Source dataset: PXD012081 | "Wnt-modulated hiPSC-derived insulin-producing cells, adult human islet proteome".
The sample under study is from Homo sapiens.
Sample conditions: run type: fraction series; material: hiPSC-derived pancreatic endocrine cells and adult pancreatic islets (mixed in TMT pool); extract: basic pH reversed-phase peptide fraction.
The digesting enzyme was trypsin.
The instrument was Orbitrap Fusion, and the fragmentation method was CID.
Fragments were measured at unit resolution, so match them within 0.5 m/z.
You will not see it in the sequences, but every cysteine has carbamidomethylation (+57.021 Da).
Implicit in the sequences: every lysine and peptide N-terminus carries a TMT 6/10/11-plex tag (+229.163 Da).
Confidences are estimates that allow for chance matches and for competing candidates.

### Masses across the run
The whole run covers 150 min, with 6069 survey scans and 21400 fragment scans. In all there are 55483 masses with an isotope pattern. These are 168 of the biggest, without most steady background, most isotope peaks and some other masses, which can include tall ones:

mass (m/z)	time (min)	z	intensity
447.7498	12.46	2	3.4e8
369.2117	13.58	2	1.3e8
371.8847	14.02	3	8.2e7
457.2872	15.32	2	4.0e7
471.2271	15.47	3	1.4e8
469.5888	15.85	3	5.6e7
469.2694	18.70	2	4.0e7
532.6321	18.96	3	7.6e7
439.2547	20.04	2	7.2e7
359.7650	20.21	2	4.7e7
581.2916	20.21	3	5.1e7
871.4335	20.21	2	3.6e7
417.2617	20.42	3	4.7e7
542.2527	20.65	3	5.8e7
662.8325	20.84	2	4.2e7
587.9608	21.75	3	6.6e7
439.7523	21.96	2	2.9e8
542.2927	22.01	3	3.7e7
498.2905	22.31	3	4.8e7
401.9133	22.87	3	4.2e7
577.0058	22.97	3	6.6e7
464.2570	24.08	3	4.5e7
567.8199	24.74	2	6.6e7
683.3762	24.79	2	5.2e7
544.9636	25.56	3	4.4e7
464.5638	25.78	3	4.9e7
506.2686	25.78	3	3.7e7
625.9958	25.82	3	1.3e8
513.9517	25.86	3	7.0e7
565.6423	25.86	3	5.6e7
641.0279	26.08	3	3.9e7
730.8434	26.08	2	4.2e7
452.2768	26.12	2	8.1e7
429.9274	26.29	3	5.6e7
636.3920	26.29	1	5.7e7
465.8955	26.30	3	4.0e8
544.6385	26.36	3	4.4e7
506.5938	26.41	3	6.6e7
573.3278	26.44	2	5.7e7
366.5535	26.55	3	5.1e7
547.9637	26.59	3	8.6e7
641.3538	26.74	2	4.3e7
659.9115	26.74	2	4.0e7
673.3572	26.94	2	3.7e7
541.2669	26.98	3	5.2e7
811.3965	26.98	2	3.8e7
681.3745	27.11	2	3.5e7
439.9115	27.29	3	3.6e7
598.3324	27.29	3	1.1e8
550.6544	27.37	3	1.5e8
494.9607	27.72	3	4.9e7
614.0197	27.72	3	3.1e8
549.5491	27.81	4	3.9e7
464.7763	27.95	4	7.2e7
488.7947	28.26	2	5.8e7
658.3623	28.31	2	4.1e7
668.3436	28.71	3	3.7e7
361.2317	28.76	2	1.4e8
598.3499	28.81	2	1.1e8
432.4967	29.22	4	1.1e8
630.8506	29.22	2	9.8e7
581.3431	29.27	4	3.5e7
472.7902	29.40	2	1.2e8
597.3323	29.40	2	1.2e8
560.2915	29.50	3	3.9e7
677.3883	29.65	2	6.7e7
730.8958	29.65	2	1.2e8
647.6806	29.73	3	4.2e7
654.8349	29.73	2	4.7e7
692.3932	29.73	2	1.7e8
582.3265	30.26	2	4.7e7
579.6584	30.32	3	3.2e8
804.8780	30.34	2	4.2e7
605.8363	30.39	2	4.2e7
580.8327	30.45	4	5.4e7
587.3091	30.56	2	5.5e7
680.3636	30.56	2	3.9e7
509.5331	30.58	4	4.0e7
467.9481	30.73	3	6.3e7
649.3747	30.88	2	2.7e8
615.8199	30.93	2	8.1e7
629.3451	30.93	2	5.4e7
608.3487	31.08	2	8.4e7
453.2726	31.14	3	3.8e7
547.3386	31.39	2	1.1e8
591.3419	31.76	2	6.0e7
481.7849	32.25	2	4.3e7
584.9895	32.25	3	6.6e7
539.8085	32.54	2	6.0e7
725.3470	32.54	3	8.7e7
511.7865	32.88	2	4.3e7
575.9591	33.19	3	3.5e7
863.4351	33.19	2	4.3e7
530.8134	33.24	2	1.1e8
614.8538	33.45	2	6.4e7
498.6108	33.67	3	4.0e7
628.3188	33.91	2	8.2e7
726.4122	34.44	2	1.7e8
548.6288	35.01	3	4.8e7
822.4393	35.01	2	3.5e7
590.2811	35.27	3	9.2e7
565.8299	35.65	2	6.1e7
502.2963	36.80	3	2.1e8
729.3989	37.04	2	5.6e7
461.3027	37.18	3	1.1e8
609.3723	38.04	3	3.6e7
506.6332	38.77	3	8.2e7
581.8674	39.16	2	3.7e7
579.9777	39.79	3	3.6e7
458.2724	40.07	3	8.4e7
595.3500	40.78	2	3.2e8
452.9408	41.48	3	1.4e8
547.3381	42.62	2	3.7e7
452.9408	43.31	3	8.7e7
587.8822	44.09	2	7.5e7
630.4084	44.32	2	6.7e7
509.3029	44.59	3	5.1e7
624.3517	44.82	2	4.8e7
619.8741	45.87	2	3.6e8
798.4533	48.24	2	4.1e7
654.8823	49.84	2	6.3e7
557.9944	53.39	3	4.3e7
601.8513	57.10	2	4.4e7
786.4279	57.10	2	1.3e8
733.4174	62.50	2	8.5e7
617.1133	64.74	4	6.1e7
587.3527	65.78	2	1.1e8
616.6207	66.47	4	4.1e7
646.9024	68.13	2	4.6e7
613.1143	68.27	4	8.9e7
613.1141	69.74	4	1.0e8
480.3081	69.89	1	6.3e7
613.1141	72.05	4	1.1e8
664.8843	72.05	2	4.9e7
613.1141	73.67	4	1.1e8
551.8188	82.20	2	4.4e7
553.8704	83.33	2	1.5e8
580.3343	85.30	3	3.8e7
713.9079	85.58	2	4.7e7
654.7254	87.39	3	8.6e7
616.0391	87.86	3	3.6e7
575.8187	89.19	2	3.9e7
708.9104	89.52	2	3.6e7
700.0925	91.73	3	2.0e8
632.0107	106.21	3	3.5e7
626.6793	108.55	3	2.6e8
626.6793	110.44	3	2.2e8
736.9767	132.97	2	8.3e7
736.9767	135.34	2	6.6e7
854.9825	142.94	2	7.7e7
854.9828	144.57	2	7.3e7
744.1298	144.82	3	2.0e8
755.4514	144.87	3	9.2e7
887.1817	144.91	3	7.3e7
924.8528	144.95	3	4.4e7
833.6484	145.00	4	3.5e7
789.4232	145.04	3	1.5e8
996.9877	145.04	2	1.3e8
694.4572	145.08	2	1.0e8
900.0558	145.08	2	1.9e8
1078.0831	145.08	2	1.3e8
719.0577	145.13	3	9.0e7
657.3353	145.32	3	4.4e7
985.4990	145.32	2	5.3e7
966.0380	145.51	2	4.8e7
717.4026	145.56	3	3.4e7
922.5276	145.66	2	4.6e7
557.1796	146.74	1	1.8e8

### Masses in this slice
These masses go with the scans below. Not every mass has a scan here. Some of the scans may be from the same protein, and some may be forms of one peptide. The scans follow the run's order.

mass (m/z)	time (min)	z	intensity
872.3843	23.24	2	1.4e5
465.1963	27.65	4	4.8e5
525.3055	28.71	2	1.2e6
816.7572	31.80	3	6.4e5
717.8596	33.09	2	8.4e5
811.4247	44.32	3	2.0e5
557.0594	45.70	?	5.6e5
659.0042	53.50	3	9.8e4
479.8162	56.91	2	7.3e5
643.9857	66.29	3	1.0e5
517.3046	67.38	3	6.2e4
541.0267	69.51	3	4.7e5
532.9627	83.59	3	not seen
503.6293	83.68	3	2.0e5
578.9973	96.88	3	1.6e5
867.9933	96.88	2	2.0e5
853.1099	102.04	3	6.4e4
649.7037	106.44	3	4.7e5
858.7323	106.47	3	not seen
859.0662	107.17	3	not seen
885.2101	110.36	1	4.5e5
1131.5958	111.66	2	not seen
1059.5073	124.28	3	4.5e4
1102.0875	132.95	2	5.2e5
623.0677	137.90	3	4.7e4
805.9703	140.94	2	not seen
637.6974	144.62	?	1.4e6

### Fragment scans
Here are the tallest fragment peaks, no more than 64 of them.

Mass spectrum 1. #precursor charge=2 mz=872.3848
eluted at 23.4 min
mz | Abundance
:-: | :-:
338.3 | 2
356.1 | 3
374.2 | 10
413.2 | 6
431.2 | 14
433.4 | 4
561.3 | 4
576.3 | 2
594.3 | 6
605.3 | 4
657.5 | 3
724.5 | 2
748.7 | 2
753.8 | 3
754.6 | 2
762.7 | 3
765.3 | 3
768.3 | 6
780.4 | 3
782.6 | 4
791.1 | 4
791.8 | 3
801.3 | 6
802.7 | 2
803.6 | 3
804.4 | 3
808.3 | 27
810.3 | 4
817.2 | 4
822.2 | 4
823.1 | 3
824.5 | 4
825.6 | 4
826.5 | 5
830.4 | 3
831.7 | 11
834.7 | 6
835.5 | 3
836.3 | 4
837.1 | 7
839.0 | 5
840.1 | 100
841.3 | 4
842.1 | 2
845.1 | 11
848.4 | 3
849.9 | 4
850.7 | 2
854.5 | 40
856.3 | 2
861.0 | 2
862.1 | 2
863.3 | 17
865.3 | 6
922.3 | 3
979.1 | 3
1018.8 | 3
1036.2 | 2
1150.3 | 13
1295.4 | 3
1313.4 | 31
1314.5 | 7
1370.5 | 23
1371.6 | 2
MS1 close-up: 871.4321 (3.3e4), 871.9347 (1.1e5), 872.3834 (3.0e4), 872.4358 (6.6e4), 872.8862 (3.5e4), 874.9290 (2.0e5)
Fragment matches: y5-H2O (356.1), y5 (374.2), y6-H2O (413.2), y6 (431.2), y7-H2O (576.3), y7 (594.3), b4 (605.3), y9 (765.3), y10-H2O (804.4), y10 (822.2), y10 M+1 (823.1), b6-NH3 (848.4), prec-H2O++ (863.3), b6 (865.3), b7 (922.3), b10 (1150.3), b11-H2O (1295.4), b11 (1313.4), b11 M+1 (1314.5), b12 (1370.5), b12 M+1 (1371.6)
Interpretation: NM[Oxidation]GGPYGGGNYGPGGSG 98%

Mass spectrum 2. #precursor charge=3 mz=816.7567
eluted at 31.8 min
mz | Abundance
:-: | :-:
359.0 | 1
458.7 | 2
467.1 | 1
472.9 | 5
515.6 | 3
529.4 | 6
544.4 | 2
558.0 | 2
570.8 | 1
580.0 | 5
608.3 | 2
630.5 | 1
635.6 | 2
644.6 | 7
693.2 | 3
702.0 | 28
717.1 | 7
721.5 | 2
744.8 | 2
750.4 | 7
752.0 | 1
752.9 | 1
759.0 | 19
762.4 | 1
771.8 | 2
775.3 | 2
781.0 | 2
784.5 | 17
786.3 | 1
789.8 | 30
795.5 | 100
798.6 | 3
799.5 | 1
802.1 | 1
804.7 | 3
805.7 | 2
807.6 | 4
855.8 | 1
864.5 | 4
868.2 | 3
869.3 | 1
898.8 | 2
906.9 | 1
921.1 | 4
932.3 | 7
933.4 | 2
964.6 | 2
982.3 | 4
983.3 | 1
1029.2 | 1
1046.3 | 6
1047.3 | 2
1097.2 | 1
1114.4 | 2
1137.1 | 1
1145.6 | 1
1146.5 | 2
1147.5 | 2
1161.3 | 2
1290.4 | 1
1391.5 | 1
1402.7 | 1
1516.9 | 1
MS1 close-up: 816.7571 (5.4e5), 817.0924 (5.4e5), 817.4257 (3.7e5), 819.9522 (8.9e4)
Fragment matches: b4++ (472.9), b5++ (529.4), b6++ (580.0), y5 (608.3), b8++ (702.0), b9++ (759.0), b10++ (807.6), b11++ (864.5), b12++ (921.1), y8 (932.3), y8 M+1 (933.4), y9 (1046.3), y9 M+1 (1047.3)
Interpretation: KENNLTEDNPNLSM[Oxidation]AQR 99%

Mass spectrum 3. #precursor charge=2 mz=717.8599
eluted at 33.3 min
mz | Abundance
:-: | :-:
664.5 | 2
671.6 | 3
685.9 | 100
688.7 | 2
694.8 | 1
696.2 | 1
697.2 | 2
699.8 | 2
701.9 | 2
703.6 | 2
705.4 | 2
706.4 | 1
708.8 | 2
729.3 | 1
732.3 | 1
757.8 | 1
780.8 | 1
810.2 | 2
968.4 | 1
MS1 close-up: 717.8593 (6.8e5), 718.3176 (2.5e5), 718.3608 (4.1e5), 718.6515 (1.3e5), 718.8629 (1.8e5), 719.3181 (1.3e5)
Fragment matches: no assignments
Interpretation: M[Oxidation]TVEYVYER 90%

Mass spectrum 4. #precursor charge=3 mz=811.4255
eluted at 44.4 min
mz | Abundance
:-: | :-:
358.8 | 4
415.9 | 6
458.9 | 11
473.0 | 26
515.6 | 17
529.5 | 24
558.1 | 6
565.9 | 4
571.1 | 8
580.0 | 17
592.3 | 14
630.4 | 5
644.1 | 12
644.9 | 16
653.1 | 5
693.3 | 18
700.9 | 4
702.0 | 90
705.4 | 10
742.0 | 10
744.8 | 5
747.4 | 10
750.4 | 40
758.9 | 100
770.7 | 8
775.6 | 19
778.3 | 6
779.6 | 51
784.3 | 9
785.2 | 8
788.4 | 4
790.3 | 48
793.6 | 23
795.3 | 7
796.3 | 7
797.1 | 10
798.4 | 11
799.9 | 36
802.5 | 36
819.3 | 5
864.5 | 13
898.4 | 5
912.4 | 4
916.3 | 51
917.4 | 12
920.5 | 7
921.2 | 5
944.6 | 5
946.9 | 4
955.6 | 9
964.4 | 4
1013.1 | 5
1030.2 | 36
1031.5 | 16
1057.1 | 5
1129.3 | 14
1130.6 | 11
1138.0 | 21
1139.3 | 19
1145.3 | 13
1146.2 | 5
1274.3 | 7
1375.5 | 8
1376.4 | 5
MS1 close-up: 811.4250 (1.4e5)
Relative to scan 2, the neutral mass is about 15.99 Da lighter. Shared peaks include scan 2's b4++, b5++, b6++, b8++, b9++, b11++ and b12++. Moved by the same mass: scan 2's y5 to 592.3, y8 to 916.3.
Fragment matches: b2++ (358.8), b3++ (415.9), y8++ (458.9), b4++ (473.0), y9++ (515.6), b5++ (529.5), b6++ (580.0), y5 (592.3), b7++ (644.1), b8-NH3++ or b8-H2O++ (693.3), b8++ (702.0), y6 (705.4), y13++ (744.8), b9-NH3++ or b9-H2O++ (750.4), b9++ (758.9), b10-H2O++ (798.4), y7 (819.3), b11++ (864.5), y8-H2O (898.4), y8 (916.3), y8 M+1 (917.4), b12++ (921.2), b13-H2O++ (955.6), b13++ (964.4), y9 or b14++ (1030.2), b16++ (1129.3), a6 (1130.6), y10 (1145.3), y10 M+1 (1146.2), y11 (1274.3), y12 (1375.5), y12 M+1 (1376.4)
Interpretation: KENNLTEDNPNLSMAQR 99%

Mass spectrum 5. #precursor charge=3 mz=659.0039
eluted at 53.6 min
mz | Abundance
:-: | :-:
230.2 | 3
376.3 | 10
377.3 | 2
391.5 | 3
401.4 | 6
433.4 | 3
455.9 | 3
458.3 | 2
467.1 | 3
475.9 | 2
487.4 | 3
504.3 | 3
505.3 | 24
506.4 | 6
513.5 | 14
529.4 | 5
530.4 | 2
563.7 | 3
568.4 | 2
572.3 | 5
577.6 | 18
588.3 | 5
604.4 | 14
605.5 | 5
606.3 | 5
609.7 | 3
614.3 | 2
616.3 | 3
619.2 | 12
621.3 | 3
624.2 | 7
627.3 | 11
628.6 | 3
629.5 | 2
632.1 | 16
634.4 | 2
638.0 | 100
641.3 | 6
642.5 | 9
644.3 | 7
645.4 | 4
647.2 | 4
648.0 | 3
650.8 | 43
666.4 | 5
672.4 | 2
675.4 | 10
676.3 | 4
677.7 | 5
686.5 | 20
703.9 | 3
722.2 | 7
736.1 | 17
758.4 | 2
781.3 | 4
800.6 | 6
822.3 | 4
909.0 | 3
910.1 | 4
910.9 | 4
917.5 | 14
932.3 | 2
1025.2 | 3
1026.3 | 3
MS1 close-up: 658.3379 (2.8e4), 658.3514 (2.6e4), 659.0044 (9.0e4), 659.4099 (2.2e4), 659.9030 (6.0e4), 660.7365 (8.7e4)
Fragment matches: y1 (376.3), y1 M+1 (377.3), y6++ (475.9), y2 (505.3), y2 M+1 (506.4), b6++ (513.5), b2 (529.4), b2 M+1 (530.4), b7++ (577.6), y3 (604.4), y3 M+1 (605.5), b8++ (650.8), b3 (666.4), y4 (675.4), y4 M+1 (676.3), b9++ (686.5), b10++ (736.1)
Interpretation: WLHN[Deamidated]EDQM[Oxidation]AVEK 98%

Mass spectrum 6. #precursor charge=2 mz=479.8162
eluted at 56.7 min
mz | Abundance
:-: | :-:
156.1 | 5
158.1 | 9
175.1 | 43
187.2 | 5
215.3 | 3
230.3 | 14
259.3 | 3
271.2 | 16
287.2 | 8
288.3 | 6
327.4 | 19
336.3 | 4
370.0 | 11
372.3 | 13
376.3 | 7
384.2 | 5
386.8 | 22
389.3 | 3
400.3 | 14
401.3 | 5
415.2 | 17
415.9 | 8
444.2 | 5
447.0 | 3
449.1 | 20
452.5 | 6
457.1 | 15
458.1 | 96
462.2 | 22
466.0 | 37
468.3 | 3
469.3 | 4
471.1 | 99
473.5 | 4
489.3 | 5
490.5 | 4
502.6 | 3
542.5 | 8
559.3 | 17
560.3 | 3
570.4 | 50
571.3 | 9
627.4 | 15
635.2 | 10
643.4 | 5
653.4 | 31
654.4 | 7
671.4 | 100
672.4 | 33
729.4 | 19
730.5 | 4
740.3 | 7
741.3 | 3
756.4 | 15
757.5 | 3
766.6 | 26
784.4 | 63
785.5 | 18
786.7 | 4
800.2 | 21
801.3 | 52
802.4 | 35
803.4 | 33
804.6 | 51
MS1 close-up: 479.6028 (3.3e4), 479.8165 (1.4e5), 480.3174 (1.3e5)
Fragment matches: y1-NH3 (158.1), y1 (175.1), a1 (259.3), y2-NH3 or y5-H2O++ (271.2), b1 (287.2), a2 (372.3), y3 (389.3), b2 (400.3), b2 M+1 (401.3), prec-H2O++ (471.1), y5 (559.3), y5 M+1 (560.3), b4 (570.4), b4 M+1 (571.3), a5 (643.4), b5-H2O (653.4), b5 (671.4), y6 (672.4), b6 (784.4), b6 M+1 (785.5)
Interpretation: GLGLTLR 99%

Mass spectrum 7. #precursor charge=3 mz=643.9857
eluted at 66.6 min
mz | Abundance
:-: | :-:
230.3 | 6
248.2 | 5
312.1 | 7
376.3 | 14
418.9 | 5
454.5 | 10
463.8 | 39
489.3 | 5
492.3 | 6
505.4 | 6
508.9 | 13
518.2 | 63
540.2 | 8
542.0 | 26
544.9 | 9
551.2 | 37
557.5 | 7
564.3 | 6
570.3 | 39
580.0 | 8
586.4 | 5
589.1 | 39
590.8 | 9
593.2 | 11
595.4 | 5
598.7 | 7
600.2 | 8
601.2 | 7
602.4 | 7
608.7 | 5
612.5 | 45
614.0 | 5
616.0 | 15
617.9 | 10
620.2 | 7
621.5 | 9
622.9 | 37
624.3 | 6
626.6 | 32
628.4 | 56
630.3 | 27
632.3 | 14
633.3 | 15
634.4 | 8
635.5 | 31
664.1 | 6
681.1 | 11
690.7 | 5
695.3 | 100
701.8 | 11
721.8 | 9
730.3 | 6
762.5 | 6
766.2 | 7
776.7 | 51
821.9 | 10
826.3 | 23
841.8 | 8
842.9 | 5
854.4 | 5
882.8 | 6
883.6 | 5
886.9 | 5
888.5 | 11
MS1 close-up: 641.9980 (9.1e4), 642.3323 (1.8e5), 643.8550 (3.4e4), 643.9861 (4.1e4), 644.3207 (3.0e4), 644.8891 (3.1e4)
Fragment matches: no assignments
Interpretation: no confident match

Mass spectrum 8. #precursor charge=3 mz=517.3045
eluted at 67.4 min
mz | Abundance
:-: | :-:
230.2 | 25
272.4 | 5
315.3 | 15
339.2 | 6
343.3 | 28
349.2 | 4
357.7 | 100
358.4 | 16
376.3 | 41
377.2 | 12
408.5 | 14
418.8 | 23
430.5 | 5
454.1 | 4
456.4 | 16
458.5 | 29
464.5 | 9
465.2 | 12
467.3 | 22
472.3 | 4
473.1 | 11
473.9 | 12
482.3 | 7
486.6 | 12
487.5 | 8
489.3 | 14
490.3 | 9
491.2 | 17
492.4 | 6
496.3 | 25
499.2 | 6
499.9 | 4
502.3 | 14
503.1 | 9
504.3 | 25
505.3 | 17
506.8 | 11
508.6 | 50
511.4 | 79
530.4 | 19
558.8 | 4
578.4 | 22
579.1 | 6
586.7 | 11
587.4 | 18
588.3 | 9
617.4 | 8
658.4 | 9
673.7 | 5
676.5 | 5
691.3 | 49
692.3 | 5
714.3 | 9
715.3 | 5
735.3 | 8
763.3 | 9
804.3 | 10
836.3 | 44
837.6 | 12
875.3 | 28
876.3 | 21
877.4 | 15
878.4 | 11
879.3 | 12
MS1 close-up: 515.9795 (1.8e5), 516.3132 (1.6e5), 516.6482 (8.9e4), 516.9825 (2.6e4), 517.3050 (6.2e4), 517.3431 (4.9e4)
Fragment matches: y4++ (357.7), y1 (376.3), y1 M+1 (377.2), y5++ (408.5), b6++ (418.8), b7++ (467.3), b3 (491.2), y2 (504.3), prec-H2O+++ (511.4), y7++ (530.4), y4 (714.3), y4 M+1 (715.3), b5 (735.3), b6 (836.3)
Interpretation: SSSPFTPLQK 99%

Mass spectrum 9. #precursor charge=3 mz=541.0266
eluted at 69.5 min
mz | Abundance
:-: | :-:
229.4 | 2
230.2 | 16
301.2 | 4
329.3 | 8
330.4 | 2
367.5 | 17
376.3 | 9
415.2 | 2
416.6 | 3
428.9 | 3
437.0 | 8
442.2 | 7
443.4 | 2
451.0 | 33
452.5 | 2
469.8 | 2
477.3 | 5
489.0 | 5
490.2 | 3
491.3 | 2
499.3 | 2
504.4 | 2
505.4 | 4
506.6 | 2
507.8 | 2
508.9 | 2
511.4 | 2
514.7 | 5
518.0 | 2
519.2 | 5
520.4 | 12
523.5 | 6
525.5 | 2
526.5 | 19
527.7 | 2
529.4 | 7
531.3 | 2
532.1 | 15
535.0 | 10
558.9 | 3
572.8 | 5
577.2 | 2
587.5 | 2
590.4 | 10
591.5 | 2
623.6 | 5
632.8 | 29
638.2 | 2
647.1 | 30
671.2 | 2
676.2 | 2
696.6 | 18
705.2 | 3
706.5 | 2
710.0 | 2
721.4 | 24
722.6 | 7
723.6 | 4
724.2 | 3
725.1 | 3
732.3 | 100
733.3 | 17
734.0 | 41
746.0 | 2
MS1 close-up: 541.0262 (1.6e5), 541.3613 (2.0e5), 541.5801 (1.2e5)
Fragment matches: a1 (301.2), b1 (329.3), y1 (376.3), b4++ (451.0), y2 (477.3), y6++ (590.4), y7++ (647.1), y4 (721.4)
Interpretation: VITKPFTK 98%

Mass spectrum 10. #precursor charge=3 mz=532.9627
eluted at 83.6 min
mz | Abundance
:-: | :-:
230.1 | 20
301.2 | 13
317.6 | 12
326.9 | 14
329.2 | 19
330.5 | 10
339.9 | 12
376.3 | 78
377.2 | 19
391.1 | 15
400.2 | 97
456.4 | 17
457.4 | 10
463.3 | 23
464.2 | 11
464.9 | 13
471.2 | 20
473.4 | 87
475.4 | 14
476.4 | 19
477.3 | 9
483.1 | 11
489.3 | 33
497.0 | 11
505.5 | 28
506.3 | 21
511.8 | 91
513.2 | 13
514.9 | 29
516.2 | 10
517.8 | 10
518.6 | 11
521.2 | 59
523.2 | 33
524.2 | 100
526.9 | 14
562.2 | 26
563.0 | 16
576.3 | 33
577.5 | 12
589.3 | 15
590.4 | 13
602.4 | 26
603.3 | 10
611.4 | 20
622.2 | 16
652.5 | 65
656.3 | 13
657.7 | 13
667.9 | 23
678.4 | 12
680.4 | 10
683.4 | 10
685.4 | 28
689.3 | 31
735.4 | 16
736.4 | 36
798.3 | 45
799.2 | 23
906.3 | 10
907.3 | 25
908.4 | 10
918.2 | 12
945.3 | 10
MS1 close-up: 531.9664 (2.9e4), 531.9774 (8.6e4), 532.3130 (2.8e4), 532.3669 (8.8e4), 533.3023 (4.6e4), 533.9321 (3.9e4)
Fragment matches: y1 (376.3), y1 M+1 (377.2), y4++ or b5++ (400.2), b2 (456.4), b6++ (473.4), y2-NH3 (506.3), y2 (523.2), b8++ (611.4), y3 (652.5), b4 (685.4), b5 (798.3)
Interpretation: ILDNLM[Oxidation]EM[Oxidation]K 99%

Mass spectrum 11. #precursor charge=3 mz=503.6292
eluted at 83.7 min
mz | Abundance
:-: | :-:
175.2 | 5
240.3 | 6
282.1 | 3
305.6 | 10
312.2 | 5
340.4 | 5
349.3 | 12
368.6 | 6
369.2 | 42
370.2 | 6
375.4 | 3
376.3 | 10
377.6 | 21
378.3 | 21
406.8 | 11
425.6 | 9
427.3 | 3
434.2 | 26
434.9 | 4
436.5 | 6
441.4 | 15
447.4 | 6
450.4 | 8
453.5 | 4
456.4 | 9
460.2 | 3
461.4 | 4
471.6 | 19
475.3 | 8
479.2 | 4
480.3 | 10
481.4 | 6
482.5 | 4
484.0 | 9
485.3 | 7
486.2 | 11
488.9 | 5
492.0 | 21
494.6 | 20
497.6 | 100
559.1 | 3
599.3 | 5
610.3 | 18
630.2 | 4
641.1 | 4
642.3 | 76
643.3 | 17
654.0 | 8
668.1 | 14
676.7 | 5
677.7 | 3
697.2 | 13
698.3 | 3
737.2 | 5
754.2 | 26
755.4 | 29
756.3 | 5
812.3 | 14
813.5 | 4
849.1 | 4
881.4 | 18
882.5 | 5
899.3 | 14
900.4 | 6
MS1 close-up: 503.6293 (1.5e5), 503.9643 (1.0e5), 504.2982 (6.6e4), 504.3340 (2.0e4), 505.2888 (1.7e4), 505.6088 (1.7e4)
Fragment matches: y5++ (305.6), y2 (312.2), y6++ (349.3), y3 (369.2), y3 M+1 (370.2), y7++ (377.6), b6++ (406.8), y8++ (434.2), b7-H2O++ (441.4), b2 (456.4), a3 (485.3), prec-H2O+++ (497.6), b10++ (599.3), y5 (610.3), b4 (642.3), b4 M+1 (643.3), b11++ (668.1), y6 (697.2), y6 M+1 (698.3), y7 (754.2), b5 (755.4), b5 M+1 (756.3), b6 (812.3), b6 M+1 (813.5), b7-H2O (881.4), b7-H2O M+1 (882.5), b7 (899.3), b7 M+1 (900.4)
Interpretation: LLGELGSLQGHR 99%

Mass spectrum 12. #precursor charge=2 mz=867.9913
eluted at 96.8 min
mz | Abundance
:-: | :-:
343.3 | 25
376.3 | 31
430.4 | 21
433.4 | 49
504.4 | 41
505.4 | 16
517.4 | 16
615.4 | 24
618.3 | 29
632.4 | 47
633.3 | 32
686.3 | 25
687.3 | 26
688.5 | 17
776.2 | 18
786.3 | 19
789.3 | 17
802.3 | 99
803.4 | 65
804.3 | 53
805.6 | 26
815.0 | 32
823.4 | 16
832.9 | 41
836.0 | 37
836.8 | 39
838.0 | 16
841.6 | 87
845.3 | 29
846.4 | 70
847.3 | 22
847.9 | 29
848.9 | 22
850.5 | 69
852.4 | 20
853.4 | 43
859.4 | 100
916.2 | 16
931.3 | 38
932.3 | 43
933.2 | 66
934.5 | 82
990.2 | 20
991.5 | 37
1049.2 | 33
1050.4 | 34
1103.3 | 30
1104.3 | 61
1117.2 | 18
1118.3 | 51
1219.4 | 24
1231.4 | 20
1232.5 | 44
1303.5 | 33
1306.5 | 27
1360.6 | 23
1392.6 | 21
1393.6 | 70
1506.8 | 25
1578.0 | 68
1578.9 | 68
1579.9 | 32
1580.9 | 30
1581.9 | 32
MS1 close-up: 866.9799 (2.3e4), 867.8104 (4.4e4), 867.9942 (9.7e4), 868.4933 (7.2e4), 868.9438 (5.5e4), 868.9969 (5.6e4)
Fragment matches: b1 (343.3), y1 (376.3), b2 (430.4), y2 (433.4), y3 (504.4), y3 M+1 (505.4), b3 (517.4), y4-NH3 (615.4), b4 (618.3), y4 (632.4), a5 (776.2), b5-H2O (786.3), y6 (802.3), y6 M+1 (803.4), y7 (931.3), b6 (933.2), b7 (990.2), b9 (1231.4), y11 (1392.6)
Interpretation: LSSTWEGIQAGK 99%

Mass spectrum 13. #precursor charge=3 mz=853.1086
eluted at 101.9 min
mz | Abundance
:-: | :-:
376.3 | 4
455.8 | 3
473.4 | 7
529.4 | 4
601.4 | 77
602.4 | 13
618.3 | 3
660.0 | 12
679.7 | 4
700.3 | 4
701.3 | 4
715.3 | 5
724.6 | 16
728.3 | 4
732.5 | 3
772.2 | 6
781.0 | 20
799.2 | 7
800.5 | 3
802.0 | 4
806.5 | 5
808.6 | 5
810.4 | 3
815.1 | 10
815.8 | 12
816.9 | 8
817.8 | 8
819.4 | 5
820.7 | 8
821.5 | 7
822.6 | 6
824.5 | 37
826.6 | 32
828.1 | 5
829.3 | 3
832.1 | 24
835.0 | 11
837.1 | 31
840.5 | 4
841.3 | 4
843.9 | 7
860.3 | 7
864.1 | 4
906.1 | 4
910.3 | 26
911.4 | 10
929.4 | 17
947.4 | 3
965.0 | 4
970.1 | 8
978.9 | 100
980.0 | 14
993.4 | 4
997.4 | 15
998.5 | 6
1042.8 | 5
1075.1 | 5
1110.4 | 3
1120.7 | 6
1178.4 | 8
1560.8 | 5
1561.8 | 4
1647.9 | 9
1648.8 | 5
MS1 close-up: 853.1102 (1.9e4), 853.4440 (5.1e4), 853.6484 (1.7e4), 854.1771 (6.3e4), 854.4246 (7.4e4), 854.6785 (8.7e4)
Fragment matches: y8++ (455.8), y5 (601.4), y5 M+1 (602.4), b3 (618.3), b9++ (660.0), y6 (700.3), b10++ (724.6), b4 (732.5), b11++ (781.0), b12-H2O++ or b12-NH3++ (815.8), b12++ (824.5), b5 (860.3), y8 (910.3), y8 M+1 (911.4), b14++ or b6-H2O (929.4), b6 (947.4), b15-H2O++ (970.1), b15++ (978.9), y9 (997.4), y9 M+1 (998.5), y10 (1110.4), b11 (1560.8), b11 M+1 (1561.8), b12 (1647.9), b12 M+1 (1648.8)
Interpretation: QLM[Oxidation]NQSQNEELSPLVPVETR 99%

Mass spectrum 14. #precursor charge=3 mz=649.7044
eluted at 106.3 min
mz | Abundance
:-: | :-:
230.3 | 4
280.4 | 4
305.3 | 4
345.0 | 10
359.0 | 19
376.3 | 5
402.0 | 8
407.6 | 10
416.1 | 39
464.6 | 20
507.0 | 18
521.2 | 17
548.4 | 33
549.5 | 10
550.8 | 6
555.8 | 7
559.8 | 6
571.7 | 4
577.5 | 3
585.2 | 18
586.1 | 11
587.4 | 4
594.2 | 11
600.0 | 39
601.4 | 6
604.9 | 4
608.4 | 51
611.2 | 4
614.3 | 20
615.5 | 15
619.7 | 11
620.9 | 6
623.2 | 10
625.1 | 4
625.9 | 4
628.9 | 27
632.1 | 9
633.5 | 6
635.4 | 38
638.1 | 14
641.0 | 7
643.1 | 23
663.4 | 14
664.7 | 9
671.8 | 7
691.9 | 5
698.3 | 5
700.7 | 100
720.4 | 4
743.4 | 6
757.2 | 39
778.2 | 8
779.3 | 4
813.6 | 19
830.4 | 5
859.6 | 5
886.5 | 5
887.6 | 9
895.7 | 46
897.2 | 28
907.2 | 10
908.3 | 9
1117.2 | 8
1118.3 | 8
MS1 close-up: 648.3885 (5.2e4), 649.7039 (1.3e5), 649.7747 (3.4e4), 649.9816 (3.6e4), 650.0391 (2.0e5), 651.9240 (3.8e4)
Fragment matches: b2++ (359.0), b3++ (416.1), b4++ (464.6), b5++ (521.2), y4 (548.4), y4 M+1 (549.5), b6++ (585.2), b7++ (643.1), y5 (663.4), b8++ (700.7), b9++ (757.2), y6 (778.2), y6 M+1 (779.3), b10++ (813.6), b3 (830.4)
Interpretation: KENPIEDDLIFR 99%

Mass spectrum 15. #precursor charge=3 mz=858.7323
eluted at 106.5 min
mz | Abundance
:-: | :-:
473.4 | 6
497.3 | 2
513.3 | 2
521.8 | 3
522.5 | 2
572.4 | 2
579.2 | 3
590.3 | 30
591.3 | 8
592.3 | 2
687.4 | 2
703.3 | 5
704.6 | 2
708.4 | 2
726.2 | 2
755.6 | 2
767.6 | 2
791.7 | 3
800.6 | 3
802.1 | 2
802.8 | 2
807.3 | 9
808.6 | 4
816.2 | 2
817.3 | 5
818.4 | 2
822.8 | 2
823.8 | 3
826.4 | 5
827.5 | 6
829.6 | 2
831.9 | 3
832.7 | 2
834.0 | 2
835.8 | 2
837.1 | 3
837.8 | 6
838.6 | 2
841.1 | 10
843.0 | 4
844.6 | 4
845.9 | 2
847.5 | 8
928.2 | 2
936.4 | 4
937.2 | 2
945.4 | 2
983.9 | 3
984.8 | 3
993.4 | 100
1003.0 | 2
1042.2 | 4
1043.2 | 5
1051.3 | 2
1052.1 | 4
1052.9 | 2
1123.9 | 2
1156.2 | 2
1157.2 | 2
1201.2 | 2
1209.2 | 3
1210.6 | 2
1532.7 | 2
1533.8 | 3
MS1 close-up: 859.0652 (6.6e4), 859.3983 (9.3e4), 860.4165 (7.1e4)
Fragment matches: y10++ (521.8), y6 (590.3), y6 M+1 (591.3), y7 (703.3), b5 (807.3), y8 (817.3), y8 M+1 (818.4), b13++ (936.4), b14-H2O++ (983.9), b6 (993.4), b10 (1532.7), b10 M+1 (1533.8)
Interpretation: EDSFVWYM[Oxidation]DNPQNLPSGSSR 99%

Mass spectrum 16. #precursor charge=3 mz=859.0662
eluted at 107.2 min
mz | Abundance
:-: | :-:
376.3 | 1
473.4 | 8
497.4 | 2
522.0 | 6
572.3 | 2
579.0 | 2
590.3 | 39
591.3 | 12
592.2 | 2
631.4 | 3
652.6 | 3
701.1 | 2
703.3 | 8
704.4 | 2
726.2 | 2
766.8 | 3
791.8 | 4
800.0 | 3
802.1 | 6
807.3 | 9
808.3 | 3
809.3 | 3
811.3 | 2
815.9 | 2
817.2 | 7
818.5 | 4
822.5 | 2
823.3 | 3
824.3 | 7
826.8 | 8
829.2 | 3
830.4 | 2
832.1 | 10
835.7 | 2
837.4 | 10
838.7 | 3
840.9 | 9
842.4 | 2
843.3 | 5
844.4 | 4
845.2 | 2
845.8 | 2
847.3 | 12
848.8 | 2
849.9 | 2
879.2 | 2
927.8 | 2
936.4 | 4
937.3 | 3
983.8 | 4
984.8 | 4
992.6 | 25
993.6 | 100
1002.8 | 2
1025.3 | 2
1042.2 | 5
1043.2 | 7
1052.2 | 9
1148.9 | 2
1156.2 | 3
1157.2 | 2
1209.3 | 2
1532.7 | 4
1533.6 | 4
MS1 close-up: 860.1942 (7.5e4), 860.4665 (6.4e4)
Fragment matches: y9++ (473.4), y10++ (522.0), y6-H2O (572.3), y6 (590.3), y6 M+1 (591.3), y7 (703.3), y7 M+1 (704.4), b10++ (766.8), b5 (807.3), b5 M+1 (808.3), y8 (817.2), b13++ (936.4), b14++ (992.6), b10 (1532.7), b10 M+1 (1533.6)
Interpretation: EDSFVWYM[Oxidation]DNPQNLPSGSSR picked at isotope +1 90%

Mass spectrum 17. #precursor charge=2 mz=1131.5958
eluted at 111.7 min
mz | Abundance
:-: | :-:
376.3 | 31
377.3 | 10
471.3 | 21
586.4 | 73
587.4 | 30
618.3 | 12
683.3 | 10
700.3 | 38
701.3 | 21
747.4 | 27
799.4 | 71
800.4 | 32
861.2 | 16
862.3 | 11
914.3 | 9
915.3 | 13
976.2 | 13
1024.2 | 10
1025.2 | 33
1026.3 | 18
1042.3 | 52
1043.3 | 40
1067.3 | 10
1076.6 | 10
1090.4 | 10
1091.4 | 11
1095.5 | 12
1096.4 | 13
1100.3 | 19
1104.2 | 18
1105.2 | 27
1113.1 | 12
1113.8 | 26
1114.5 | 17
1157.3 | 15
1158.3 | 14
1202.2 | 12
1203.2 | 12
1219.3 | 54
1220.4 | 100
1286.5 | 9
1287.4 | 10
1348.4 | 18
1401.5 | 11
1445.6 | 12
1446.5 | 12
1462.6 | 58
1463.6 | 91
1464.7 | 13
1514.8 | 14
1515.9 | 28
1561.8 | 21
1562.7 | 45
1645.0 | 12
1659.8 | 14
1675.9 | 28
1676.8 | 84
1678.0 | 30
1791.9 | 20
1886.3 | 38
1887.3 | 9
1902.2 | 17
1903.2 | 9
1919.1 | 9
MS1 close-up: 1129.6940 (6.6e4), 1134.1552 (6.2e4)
Fragment matches: y1 (376.3), y1 M+1 (377.3), b2 (471.3), y3 (586.4), y3 M+1 (587.4), b3 (618.3), y4 (700.3), y4 M+1 (701.3), b4 (747.4), y5 (799.4), y5 M+1 (800.4), b8 (1220.4), b10-H2O (1445.6), b10-NH3 (1446.5), b10 (1463.6), b10 M+1 (1464.7), b11 (1562.7), b12 (1676.8), y13 (1791.9)
Interpretation: IQFENN[Deamidated]EDQDVNPLK 70%; alternatively IQFEN[Deamidated]NEDQDVNPLK 15%

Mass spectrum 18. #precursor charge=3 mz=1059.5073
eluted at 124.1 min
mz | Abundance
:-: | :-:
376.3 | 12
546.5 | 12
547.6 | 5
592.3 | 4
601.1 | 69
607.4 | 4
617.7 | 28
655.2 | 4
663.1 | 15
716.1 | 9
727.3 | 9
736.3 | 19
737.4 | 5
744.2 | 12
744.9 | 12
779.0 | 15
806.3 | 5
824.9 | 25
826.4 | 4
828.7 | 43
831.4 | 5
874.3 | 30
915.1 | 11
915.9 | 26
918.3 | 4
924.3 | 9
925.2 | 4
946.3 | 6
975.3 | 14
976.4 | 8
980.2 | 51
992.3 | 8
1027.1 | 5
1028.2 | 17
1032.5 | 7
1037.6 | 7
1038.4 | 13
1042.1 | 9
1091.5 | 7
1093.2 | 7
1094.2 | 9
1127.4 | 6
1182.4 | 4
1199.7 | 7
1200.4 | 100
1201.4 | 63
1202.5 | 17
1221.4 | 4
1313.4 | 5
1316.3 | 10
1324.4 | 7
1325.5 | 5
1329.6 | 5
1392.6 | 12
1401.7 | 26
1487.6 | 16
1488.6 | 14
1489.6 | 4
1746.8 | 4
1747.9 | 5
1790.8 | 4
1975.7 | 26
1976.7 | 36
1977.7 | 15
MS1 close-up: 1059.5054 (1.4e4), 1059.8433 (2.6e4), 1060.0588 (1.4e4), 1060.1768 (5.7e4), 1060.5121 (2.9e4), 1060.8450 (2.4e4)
Fragment matches: y1 (376.3), y3 (546.5), y3 M+1 (547.6), y11++ (601.1), b3 (607.4), y4 (617.7), b9++ (663.1), y13++ (716.1), b4 (736.3), b4 M+1 (737.4), y6 (831.4), b12++ (874.3), b13++ (924.3), b6 (946.3), y8 (975.3), y8 M+1 (976.4), b14-H2O++ (980.2), b15++ (1037.6), y11 (1200.4), y11 M+1 (1201.4), y21++ (1221.4), b22++ (1316.3), b9 (1324.4), b9 M+1 (1325.5), y12 (1329.6), b10 (1487.6), b10 M+1 (1488.6), b12 (1746.8), b12 M+1 (1747.9), b14 (1976.7), b14 M+1 (1977.7)
Interpretation: M[Oxidation]TEEPLM[Oxidation]CAYCVTEPGAGSDVAGIK 99%

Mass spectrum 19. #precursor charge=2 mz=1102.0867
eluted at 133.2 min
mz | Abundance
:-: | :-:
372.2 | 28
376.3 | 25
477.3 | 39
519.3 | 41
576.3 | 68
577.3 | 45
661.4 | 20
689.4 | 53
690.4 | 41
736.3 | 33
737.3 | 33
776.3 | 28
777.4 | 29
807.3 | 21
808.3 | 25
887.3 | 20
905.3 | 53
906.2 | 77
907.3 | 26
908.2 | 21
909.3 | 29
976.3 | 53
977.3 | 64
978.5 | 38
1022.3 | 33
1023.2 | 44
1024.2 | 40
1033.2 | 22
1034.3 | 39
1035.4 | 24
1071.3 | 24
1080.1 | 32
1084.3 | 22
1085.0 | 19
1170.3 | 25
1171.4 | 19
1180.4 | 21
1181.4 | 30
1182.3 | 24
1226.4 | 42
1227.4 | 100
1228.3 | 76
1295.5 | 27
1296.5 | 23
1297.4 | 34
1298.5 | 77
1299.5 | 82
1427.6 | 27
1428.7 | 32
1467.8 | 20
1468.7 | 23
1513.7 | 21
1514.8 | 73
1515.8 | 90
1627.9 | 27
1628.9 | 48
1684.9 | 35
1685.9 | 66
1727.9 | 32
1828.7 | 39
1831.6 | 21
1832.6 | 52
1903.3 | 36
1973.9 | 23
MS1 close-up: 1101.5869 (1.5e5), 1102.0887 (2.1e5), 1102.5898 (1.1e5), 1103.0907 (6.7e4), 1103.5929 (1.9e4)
Fragment matches: no assignments
Interpretation: not identified

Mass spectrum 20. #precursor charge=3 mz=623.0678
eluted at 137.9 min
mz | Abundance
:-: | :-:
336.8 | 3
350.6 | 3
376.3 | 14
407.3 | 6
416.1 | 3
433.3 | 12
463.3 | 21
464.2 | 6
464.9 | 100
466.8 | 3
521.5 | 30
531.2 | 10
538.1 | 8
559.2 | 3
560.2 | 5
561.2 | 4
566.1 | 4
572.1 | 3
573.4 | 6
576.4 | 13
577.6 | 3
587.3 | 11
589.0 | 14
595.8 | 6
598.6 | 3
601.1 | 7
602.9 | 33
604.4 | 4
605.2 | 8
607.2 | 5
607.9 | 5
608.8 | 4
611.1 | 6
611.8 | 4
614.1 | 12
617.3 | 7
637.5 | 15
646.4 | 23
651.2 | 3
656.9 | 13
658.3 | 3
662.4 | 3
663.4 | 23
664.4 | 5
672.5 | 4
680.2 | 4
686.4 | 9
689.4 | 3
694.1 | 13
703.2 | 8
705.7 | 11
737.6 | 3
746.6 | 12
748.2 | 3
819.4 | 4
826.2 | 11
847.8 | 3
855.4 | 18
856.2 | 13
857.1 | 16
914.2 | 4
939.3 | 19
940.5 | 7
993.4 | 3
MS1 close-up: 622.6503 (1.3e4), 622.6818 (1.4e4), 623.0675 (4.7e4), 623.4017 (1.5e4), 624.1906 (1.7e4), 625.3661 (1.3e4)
Fragment matches: y1 (376.3), y2 (463.3), y2 M+1 (464.2), b4++ (464.9), b5++ (521.5), y3 (576.4), b1 (587.3), b6++ (602.9), b7-H2O++ (637.5), b7++ or y4-NH3 (646.4), y4 (663.4), y4 M+1 (664.4), a2 (672.5), b8-H2O++ (694.1), b9++ (746.6)
Interpretation: KILDLYSLSK 99%

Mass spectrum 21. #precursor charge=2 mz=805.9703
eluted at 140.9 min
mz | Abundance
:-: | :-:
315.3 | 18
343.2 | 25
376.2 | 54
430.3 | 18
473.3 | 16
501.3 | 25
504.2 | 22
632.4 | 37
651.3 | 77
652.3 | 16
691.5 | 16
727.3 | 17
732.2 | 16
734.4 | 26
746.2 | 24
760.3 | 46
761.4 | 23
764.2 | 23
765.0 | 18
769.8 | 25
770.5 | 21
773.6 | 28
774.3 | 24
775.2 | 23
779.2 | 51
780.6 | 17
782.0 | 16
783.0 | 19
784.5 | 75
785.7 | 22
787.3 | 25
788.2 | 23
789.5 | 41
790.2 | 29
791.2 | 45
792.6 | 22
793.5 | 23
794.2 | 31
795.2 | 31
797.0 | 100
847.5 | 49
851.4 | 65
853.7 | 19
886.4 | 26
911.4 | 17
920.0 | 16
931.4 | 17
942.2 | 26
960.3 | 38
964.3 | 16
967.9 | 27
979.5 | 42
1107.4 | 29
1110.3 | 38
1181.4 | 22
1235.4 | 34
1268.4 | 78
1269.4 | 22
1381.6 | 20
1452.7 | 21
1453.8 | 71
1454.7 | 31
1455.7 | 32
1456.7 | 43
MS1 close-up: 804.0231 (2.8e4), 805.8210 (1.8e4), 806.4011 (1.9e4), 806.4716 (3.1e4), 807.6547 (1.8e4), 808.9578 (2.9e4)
Fragment matches: a1 (315.3), b1 (343.2), y1 (376.2), b2 (430.3), a3 (473.3), b3 (501.3), y2 (504.2), b4 (632.4), y3 (651.3), y3 M+1 (652.3), b5 (760.3), b5 M+1 (761.4), y4 (764.2), prec-H2O++ (797.0), b6 (847.5), y5 (851.4), b7 (960.3), y6 (979.5), b8 (1107.4), y7 (1110.3), y8 (1181.4), b9 (1235.4), y9 (1268.4), y9 M+1 (1269.4)
Interpretation: ISAMQSIFQK 99%

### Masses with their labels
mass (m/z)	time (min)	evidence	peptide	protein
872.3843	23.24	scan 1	NM[Oxidation]GGPYGGGNYGPGGSG	HNRNPA2B1
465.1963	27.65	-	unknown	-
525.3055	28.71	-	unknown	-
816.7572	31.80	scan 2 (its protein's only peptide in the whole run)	KENNLTEDNPNLSM[Oxidation]AQR	SENP7 (rests on one peptide)
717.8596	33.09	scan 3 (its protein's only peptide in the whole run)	M[Oxidation]TVEYVYER	NKRF (rests on one peptide)
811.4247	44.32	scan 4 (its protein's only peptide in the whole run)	KENNLTEDNPNLSMAQR	SENP7 (rests on one peptide)
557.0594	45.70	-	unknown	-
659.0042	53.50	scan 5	WLHN[Deamidated]EDQM[Oxidation]AVEK	TALDO1
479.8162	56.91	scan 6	GLGLTLR	CMTR1
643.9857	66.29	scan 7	unknown	-
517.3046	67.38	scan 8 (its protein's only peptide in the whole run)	SSSPFTPLQK	UTP25 (rests on one peptide)
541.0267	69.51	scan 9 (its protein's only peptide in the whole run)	VITKPFTK	SLC34A2 (rests on one peptide)
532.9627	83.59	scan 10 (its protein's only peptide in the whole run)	ILDNLM[Oxidation]EM[Oxidation]K	SCFD1 (rests on one peptide)
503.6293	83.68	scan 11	LLGELGSLQGHR	MAB21L4
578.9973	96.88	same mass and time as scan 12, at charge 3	LSSTWEGIQAGK	TALDO1
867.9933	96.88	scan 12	LSSTWEGIQAGK	TALDO1
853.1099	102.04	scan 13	QLM[Oxidation]NQSQNEELSPLVPVETR	CEP97
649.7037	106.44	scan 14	KENPIEDDLIFR	TRIM2
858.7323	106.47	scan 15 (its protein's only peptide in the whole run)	EDSFVWYM[Oxidation]DNPQNLPSGSSR	PLEKHA1 (rests on one peptide)
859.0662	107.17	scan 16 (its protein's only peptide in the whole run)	EDSFVWYM[Oxidation]DNPQNLPSGSSR picked at isotope +1	PLEKHA1 (rests on one peptide)
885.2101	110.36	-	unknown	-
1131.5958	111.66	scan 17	IQFENN[Deamidated]EDQDVNPLK (uncertain)	ELP1
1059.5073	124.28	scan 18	M[Oxidation]TEEPLM[Oxidation]CAYCVTEPGAGSDVAGIK	ACADM
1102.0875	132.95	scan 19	unknown	-
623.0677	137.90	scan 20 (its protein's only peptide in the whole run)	KILDLYSLSK	KDM5D (rests on one peptide)
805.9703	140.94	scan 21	ISAMQSIFQK	MAB21L4
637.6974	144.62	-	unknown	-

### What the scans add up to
- Scans 5 and 12: 2 peptides of Transaldolase (TALDO1, P37837). These scans cover residues 143-154 and 296-307 of its 337 residues.
- Scans 11 and 21: 2 peptides of Protein mab-21-like 4 (MAB21L4, Q08AI8). These scans cover residues 257-268 and 429-438 of its 447 residues.